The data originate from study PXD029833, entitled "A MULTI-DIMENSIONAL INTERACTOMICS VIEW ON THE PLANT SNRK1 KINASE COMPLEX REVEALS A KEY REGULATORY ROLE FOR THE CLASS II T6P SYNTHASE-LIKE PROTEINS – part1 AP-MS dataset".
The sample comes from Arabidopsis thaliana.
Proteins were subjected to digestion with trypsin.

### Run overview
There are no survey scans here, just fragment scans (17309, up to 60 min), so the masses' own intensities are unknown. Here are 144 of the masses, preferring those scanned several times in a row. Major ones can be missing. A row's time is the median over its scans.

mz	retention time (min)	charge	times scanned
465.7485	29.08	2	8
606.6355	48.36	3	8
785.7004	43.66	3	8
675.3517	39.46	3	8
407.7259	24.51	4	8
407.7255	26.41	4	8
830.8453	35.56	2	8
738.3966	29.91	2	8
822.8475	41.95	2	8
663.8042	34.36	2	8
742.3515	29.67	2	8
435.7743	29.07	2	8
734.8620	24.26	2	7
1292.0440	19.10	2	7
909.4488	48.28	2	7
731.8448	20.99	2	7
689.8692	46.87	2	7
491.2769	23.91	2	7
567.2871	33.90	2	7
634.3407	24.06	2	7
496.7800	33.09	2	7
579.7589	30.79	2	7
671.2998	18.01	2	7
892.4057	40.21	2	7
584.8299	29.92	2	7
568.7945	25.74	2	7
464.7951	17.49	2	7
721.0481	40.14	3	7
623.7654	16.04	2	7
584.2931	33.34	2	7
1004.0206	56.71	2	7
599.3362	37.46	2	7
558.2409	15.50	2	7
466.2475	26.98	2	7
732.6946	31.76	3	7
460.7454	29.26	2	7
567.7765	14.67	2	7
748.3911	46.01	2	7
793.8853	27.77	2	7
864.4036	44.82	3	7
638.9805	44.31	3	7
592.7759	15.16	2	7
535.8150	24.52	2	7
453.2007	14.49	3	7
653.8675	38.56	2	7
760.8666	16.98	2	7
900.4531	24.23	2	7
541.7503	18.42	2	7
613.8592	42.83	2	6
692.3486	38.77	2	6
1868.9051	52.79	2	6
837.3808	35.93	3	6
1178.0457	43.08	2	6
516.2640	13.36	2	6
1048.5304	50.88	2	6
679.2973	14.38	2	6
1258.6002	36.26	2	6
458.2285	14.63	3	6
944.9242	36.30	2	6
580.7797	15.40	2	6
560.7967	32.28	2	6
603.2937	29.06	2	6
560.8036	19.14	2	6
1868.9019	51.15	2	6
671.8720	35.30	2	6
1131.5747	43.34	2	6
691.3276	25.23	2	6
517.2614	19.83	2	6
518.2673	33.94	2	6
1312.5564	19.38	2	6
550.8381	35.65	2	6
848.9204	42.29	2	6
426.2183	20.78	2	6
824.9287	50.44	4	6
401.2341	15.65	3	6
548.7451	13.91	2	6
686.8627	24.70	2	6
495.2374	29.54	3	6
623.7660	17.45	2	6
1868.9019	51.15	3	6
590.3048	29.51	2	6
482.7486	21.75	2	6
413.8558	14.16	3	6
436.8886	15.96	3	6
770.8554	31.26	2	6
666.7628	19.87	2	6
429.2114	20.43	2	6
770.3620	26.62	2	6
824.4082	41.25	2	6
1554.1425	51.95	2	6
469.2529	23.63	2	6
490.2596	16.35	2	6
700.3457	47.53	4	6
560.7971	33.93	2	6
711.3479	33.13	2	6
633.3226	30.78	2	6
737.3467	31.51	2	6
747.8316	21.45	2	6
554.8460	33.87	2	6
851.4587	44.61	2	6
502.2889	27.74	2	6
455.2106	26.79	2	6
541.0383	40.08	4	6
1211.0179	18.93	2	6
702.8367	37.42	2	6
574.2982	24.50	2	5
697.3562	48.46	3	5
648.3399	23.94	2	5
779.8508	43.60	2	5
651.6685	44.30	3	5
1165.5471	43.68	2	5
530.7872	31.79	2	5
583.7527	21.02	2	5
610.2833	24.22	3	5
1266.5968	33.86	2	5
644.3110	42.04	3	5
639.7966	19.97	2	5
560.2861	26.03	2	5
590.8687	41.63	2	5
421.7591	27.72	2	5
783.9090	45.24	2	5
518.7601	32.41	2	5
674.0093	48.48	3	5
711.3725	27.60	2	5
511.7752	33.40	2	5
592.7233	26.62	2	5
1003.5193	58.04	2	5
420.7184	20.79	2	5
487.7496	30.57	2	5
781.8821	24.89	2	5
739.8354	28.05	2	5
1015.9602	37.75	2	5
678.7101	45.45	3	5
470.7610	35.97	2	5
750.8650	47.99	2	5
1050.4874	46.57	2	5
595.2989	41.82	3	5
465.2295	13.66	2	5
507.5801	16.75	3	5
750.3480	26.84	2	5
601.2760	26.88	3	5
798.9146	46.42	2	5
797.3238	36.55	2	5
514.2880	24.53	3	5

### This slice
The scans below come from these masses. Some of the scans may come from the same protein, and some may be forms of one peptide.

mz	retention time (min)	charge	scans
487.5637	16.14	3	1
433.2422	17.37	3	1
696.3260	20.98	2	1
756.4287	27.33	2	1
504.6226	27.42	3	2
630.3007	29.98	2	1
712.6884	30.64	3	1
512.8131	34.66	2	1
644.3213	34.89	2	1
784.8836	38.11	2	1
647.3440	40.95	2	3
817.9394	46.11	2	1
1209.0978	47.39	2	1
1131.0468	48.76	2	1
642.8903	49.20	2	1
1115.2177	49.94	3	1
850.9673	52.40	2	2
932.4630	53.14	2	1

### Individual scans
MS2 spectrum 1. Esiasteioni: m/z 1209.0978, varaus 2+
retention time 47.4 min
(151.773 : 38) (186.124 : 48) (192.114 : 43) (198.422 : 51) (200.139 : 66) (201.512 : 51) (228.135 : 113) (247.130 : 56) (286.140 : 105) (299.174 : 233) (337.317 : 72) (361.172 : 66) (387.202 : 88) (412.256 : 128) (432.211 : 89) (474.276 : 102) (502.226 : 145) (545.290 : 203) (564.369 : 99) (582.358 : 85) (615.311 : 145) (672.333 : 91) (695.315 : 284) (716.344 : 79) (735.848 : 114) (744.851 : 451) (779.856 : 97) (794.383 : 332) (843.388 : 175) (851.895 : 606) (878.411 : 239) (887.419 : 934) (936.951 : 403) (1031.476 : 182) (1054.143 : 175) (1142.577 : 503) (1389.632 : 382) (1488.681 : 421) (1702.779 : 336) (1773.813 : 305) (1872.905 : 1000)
Interpretation: RTEDLGGNSTTQEVVDAVIANLD
Match confidence: very high
Ion assignments:
  1872.91 b_18
  887.42 b_17++
  851.90 b_16++
  1142.58 b_22++
  744.85 b_14++
  1488.68 b_14
  936.95 b_18++
  1389.63 b_13
  1702.78 b_16
  794.38 b_15++
  1773.81 b_17
  695.32 b_13++
  878.41 b_17-H2O++
  299.17 int(IAN)
  545.29 y_5
  1031.48 b_10
  843.39 b_8
  502.23 b_4
  615.31 b_5
  412.26 int(IANL)
  735.85 b_14-H2O++
  228.14 int(NL)
  286.14 int(DLG)
  672.33 b_6
  432.21 y_4
  387.20 b_3
  361.17 y_3
  200.14 int(NL-CO)
  247.13 y_2

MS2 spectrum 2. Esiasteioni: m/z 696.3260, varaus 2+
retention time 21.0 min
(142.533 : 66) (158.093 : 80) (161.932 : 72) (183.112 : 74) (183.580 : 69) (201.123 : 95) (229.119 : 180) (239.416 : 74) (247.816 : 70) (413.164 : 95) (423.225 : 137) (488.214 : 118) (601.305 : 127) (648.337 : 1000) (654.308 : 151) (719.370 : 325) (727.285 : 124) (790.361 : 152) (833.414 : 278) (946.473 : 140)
Interpretation: LDSDQNAPQFEK
Match confidence: high
Ion assignments:
  648.34 y_5
  719.37 y_6
  833.41 y_7
  229.12 b_2
  423.23 y_3
  727.29 b_7-NH3
  413.16 b_4-H2O
  201.12 a_2

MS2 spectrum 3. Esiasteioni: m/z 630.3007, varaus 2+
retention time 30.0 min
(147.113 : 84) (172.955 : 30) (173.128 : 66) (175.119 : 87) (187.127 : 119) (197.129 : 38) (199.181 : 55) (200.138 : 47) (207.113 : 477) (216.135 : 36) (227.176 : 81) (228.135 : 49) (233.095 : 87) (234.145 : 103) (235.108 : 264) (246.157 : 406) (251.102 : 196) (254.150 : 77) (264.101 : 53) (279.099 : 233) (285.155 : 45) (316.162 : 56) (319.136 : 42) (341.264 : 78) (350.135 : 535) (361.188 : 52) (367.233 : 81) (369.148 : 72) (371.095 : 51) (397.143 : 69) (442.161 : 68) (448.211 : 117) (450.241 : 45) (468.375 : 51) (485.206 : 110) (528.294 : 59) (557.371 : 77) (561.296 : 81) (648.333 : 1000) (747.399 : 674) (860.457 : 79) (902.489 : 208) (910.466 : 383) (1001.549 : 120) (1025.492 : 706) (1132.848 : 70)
Interpretation: AYDYVSISDAR
Match confidence: very high
Ion assignments:
  648.33 y_6
  1025.49 y_9
  747.40 y_7
  350.14 b_3
  207.11 a_2
  246.16 y_2
  910.47 y_8
  235.11 b_2
  279.10 int(YD)
  251.10 int(YD-CO)
  448.21 y_4
  175.12 y_1
  561.30 y_5
  442.16 int(YDY)
  361.19 y_3

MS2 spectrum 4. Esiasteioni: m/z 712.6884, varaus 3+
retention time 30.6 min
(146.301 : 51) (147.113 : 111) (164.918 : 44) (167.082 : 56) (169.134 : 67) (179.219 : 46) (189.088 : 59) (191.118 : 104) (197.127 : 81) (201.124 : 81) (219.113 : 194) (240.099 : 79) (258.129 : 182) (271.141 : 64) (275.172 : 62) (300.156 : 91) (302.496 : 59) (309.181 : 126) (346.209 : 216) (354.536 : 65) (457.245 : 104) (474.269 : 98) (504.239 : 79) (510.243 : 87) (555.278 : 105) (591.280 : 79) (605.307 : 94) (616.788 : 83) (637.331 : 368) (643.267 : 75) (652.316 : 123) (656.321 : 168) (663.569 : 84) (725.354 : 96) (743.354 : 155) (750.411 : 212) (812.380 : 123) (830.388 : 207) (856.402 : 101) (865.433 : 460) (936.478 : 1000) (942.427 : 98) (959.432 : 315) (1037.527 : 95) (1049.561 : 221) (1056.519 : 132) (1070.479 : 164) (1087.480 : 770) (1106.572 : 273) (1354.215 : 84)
Interpretation: KPEEATSSEQIADLYQAQK
Match confidence: very high
Ion assignments:
  936.48 y_8
  1087.48 b_10
  865.43 y_7
  637.33 y_5
  959.43 b_9
  1049.56 y_9
  346.21 y_3
  750.41 y_6
  830.39 b_8
  656.32 b_6
  743.35 b_7
  812.38 b_8-H2O
  147.11 y_1
  555.28 b_5
  457.25 y_4-NH3
  474.27 y_4
  725.35 b_7-H2O
  300.16 int(IAD)
  275.17 y_2
  189.09 int(TS)

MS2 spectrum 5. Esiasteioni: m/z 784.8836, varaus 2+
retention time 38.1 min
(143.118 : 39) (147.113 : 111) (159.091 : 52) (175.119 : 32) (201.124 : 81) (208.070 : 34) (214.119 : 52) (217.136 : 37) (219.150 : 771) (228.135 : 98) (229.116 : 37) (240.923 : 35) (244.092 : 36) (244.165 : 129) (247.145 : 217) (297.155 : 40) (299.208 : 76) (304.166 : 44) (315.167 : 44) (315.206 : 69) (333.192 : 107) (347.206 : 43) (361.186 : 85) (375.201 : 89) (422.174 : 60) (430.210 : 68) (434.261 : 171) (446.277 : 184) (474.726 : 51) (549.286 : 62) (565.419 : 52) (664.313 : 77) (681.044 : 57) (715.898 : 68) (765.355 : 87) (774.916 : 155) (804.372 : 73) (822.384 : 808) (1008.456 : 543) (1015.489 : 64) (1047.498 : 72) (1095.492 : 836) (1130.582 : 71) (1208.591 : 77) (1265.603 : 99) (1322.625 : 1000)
Interpretation: FVGGLSWGTDDSSLK
Match confidence: very high
Ion assignments:
  1322.63 y_13
  1095.49 y_10
  822.38 y_8
  219.15 a_2
  1008.46 y_9
  247.15 b_2
  434.26 y_4
  147.11 y_1
  333.19 a_4
  1265.60 y_12
  228.14 int(GGL)
  765.36 y_7
  361.19 b_4
  201.12 int(LS)
  1208.59 y_11
  664.31 y_6
  804.37 y_8-H2O
  549.29 y_5
  214.12 int(VGG)
  159.09 imm W
  304.17 b_3
  315.17 int(GGLS)

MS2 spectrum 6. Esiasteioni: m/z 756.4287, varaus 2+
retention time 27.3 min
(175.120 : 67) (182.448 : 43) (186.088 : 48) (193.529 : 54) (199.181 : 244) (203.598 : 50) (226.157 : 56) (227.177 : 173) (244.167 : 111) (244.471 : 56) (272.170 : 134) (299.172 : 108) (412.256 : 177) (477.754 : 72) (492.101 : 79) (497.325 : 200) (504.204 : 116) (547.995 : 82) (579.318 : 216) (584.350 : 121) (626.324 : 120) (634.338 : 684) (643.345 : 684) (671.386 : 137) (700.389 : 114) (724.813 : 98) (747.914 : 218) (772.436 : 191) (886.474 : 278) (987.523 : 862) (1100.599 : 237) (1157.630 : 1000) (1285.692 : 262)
Interpretation: LLQGLTNTSSPKPR
Match confidence: very high
Ion assignments:
  1157.63 y_11
  987.52 y_9
  643.35 y_12++
  634.34 y_12-H2O++
  886.47 y_8
  1285.69 y_12
  199.18 a_2
  1100.60 y_10
  747.91 precursor-NH3++
  579.32 y_11++
  497.33 y_4
  772.44 y_7
  412.26 b_4
  227.18 b_2
  671.39 y_6
  272.17 y_2
  584.35 y_5
  299.17 int(LQG)
  175.12 y_1
  226.16 int(PK)
  186.09 int(QG)

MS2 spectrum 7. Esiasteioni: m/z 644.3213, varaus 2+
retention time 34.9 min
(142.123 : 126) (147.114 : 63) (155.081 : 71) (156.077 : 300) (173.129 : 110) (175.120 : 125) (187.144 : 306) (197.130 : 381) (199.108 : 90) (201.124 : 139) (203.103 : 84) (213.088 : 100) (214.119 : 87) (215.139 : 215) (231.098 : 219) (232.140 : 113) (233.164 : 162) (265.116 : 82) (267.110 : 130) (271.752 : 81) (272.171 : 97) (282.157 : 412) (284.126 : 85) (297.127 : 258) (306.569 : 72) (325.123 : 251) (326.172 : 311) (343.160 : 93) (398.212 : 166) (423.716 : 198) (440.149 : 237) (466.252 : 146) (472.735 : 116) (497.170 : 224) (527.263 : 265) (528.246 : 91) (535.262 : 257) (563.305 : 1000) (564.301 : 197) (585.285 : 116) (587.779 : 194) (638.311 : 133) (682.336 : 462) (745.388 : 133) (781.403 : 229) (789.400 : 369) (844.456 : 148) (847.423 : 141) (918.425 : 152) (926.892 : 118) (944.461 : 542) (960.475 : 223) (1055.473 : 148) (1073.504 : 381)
Interpretation: LTEYVFHLEH
Match confidence: very high
Ion assignments:
  944.46 y_7
  682.34 y_5
  197.13 b_2-H2O
  1073.50 y_8
  326.17 b_3-H2O
  187.14 a_2
  156.08 y_1
  527.26 int(FHLE)
  535.26 y_4
  781.40 y_6
  215.14 b_2
  587.78 y_9++
  267.11 y_2-H2O
  472.74 y_7++
  528.25 y_8-H2O++

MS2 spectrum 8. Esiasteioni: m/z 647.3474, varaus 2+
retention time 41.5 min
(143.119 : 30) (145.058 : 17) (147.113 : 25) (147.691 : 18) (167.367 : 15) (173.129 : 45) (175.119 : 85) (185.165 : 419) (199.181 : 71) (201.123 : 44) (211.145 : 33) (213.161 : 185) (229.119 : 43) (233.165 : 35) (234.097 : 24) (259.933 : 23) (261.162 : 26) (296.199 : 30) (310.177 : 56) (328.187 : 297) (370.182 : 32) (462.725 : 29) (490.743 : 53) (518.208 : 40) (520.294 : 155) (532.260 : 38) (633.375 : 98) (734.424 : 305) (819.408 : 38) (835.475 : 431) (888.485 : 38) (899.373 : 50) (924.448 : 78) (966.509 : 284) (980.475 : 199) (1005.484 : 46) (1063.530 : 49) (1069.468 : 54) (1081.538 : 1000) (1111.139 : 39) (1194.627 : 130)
Interpretation: VLDMTTLTIMR
Match confidence: very high
Ion assignments:
  1081.54 y_9
  835.48 y_7
  185.17 a_2
  734.42 y_6
  328.19 b_3
  966.51 y_8
  213.16 b_2
  520.29 y_4
  1194.63 y_10
  633.38 y_5
  175.12 y_1
  310.18 b_3-H2O
  1063.53 y_9-H2O
  201.12 int(LD-CO)
  229.12 int(LD)
  532.26 y_9-H2O++

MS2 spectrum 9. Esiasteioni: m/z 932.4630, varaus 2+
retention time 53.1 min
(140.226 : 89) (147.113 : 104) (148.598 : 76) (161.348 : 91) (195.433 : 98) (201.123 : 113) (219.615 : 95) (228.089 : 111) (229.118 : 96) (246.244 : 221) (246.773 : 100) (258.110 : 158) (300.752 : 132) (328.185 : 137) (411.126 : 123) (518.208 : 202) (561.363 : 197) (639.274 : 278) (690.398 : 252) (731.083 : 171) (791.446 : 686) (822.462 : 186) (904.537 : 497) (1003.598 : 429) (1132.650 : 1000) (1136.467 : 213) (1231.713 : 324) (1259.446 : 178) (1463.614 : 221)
Interpretation: no confident match

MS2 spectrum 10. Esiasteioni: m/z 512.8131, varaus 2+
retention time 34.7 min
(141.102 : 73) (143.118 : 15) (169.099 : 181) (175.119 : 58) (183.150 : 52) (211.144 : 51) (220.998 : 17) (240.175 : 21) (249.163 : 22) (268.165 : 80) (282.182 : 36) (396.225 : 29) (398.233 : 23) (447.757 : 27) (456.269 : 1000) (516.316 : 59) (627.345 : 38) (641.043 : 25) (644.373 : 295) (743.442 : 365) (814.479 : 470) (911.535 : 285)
Interpretation: IPAVQELVR
Match confidence: very high
Ion assignments:
  456.27 y_8++
  814.48 y_7
  743.44 y_6
  644.37 y_5
  911.54 y_8
  169.10 int(PA)
  268.17 int(PAV)
  141.10 int(PA-CO)
  516.32 y_4
  175.12 y_1
  183.15 a_2
  211.14 b_2
  627.35 y_5-NH3
  282.18 b_3
  396.23 int(PAVQ)
  447.76 y_8-NH3++

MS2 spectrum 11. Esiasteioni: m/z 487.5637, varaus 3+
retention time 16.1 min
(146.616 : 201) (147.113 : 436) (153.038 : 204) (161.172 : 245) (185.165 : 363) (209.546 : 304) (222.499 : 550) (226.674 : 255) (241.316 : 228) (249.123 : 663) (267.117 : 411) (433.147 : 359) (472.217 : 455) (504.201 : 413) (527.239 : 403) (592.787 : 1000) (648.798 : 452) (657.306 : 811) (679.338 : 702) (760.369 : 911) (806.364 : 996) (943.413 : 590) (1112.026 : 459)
Interpretation: FELQHGSDEDRK
Match confidence: high
Ion assignments:
  592.79 y_10++
  806.36 y_7
  657.31 y_11++
  249.12 a_2
  943.41 y_8
  472.22 y_8++
  648.80 y_11-NH3++
  147.11 y_1
  527.24 y_9-H2O++

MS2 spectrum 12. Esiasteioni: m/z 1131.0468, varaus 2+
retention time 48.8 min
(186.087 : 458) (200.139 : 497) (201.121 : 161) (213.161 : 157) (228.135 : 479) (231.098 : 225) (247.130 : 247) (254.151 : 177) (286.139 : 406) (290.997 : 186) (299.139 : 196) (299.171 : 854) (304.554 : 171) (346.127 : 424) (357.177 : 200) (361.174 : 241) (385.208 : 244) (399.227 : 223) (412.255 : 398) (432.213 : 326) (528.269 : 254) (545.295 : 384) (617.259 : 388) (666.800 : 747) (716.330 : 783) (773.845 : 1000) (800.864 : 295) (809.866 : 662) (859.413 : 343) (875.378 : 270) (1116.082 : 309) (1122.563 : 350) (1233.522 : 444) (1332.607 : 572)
Compared with scan 1, this peptide measures about 156.10 Da lighter. The peaks in common include that scan's y_2, y_3, y_4 and y_5. Shifted by that mass: scan 1's b_3 to 231.10 (b_2 here), b_4 to 346.13 (b_3 here), b_10 to 875.38 (b_9 here), b_13 to 1233.52 (b_12 here), b_14 to 1332.61 (b_13 here).
Interpretation: TEDLGGNSTTQEVVDAVIANLD
Match confidence: high
Ion assignments:
  299.17 int(IAN)
  1332.61 b_13
  228.14 int(LGG)
  1233.52 b_12
  346.13 b_3
  286.14 int(DLG)
  412.26 int(IANL)
  545.30 y_5
  432.21 y_4
  875.38 b_9
  528.27 y_5-NH3
  247.13 y_2
  385.21 int(VVDA)
  361.17 y_3
  231.10 b_2
  399.23 int(DAVI)
  357.18 int(QEV)

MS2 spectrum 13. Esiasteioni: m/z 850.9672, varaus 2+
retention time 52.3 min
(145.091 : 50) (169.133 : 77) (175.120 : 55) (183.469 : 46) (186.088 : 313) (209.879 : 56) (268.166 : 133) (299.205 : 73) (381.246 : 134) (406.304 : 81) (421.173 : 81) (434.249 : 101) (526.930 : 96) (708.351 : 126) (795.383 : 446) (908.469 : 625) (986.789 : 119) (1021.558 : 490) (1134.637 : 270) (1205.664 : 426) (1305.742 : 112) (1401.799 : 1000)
Interpretation: NANPVALLLSSAMMLR
Match confidence: very high
Ion assignments:
  1401.80 y_13
  908.47 y_8
  1021.56 y_9
  795.38 y_7
  1205.66 y_11
  186.09 b_2
  1134.64 y_10
  268.17 int(PVA)
  708.35 y_6
  175.12 y_1

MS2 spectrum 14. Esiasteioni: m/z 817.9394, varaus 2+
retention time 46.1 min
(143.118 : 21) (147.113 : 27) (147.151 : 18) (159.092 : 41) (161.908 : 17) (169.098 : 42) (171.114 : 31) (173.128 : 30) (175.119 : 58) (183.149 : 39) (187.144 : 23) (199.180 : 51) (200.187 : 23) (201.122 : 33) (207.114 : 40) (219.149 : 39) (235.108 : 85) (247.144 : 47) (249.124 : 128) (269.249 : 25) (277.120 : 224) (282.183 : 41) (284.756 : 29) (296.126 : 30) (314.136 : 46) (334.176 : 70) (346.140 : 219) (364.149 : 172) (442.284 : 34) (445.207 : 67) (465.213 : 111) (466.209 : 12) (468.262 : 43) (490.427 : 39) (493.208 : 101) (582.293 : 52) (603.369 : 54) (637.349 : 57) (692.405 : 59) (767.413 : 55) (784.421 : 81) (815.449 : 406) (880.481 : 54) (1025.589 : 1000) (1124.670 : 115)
Interpretation: FESFVPIPDTLLEK
Match confidence: very high
Ion assignments:
  1025.59 y_9
  815.45 y_7
  277.12 b_2
  346.14 b_3-H2O
  364.15 b_3
  249.12 a_2
  1124.67 y_10
  493.21 b_4-H2O
  235.11 int(SF)
  334.18 int(SFV)
  603.37 y_5
  247.14 int(FV)
  314.14 int(PDT)
  207.11 int(SF-CO)
  219.15 int(FV-CO)
  296.13 int(PDT-H2O)
  147.11 y_1

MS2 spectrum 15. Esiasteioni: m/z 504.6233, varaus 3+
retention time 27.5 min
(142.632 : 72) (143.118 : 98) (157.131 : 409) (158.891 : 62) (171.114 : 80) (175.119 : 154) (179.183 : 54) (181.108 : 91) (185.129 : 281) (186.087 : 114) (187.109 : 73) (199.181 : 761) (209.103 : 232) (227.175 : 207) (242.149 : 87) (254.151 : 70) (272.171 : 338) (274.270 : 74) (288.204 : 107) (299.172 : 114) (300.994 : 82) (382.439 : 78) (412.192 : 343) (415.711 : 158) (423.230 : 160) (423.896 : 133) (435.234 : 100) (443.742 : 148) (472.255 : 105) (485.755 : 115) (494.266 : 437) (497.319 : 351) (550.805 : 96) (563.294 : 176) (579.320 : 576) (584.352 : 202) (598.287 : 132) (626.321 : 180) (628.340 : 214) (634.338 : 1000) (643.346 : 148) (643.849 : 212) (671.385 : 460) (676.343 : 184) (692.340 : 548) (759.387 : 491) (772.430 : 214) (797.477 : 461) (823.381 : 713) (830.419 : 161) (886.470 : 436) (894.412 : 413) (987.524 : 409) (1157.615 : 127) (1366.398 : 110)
The same neutral mass as scan 6, in a different charge state and at about the same time. The peaks in common include scan 6's y_5, y_6, y_7, y_8, y_9, y_11, y_11++ and y_12++.
Interpretation: LLQGLTNTSSPKPR
Match confidence: very high
Ion assignments:
  634.34 y_12-H2O++
  199.18 a_2
  579.32 y_11++
  671.39 y_6
  494.27 y_9++
  886.47 y_8
  987.52 y_9
  497.32 y_4
  272.17 y_2
  772.43 y_7
  643.85 y_12++ iso1
  227.18 b_2
  584.35 y_5
  175.12 y_1
  643.35 y_12++
  443.74 y_8++
  1157.62 y_11
  485.76 y_9-NH3++
  186.09 int(QG)
  299.17 int(LQG)
  435.23 y_8-NH3++
  143.12 int(GL-CO)
  550.81 y_10++
  242.15 int(LQ)
  171.11 int(GL)

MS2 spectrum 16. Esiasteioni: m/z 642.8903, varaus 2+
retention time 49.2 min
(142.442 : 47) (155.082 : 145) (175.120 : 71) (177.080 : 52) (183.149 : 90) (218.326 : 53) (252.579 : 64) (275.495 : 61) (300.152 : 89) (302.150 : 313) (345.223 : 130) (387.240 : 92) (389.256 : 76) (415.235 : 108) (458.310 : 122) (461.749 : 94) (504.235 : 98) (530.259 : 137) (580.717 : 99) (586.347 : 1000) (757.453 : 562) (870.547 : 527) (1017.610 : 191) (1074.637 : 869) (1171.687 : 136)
Interpretation: LPGFLDAIIGIR
Match confidence: very high
Ion assignments:
  586.35 y_11++
  1074.64 y_10
  757.45 y_7
  870.55 y_8
  302.15 int(PGF)
  1017.61 y_9
  155.08 int(PG)
  530.26 int(PGFLD)
  1171.69 y_11
  345.22 y_3
  458.31 y_4
  415.24 b_4
  387.24 a_4
  183.15 a_2
  175.12 y_1

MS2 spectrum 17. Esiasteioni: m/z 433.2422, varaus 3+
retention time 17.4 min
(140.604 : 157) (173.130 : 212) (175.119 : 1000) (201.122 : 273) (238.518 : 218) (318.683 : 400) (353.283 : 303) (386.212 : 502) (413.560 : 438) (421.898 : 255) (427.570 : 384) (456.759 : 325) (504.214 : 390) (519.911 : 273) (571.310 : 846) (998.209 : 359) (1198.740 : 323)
Interpretation: RPRPEYIPNR
Match confidence: moderate
Ion assignments:
  175.12 y_1
  571.31 y_9++
  386.21 y_3
  318.68 b_5++
  427.57 precursor-NH3+++
  456.76 b_7++

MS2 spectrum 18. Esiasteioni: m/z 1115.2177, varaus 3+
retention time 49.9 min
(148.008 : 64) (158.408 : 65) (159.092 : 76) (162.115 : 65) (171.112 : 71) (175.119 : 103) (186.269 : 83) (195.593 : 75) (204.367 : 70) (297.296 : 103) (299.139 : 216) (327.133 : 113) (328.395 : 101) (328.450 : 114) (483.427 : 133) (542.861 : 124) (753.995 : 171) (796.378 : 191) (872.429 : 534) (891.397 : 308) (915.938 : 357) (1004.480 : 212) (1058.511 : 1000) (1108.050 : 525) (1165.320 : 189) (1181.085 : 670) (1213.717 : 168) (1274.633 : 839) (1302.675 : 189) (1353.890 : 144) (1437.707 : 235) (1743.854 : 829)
Interpretation: AVENGPDLSVFVGDLSPDVTDVLLHETFSDR
Match confidence: high
Ion assignments:
  1058.51 y_19++
  1274.63 y_23++
  1743.85 y_15
  872.43 y_15++
  1108.05 y_20++
  915.94 y_16++
  891.40 y_7
  1004.48 y_8
  796.38 b_8
  175.12 y_1
  171.11 b_2

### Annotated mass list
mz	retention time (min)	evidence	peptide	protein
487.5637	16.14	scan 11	FELQHGSDEDRK	STA1
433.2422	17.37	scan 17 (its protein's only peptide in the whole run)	RPRPEYIPNR (uncertain)	IPMS1, if the peptide is right (rests on one peptide)
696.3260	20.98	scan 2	LDSDQNAPQFEK	hypothetical protein (A0A7G2DV34)
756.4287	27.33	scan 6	LLQGLTNTSSPKPR	alpha,alpha-trehalose-phosphate synthase (UDP-forming) (A0A7G2E345)
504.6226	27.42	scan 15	LLQGLTNTSSPKPR	alpha,alpha-trehalose-phosphate synthase (UDP-forming) (A0A7G2E345)
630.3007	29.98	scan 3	AYDYVSISDAR	RPN12A
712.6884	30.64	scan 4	KPEEATSSEQIADLYQAQK	LIG1
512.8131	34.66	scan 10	IPAVQELVR	HSP70-6
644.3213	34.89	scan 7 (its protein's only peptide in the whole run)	LTEYVFHLEH	CSN8 (rests on one peptide)
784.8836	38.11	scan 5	FVGGLSWGTDDSSLK	RBG4
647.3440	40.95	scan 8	VLDMTTLTIMR	RPT4B (or a close relative)
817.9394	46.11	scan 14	FESFVPIPDTLLEK	STA1
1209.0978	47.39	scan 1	RTEDLGGNSTTQEVVDAVIANLD	IDH2
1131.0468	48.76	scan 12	TEDLGGNSTTQEVVDAVIANLD	IDH2
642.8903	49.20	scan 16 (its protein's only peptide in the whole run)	LPGFLDAIIGIR	TIG (rests on one peptide)
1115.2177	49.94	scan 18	AVENGPDLSVFVGDLSPDVTDVLLHETFSDR	RBP47B
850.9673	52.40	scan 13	NANPVALLLSSAMMLR	IDH2
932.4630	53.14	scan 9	unknown	-

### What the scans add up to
- Scans 1, 12 and 13: 3 peptides of Isocitrate dehydrogenase [NAD] regulatory subunit 2, mitochondrial (IDH2, P93032). These scans cover residues 305-320 and 345-367 of its 367 residues.
- Scans 11 and 14: 2 peptides of Protein STABILIZED1 (STA1, Q9ZT71). These scans cover residues 272-285 and 969-980 of its 1029 residues.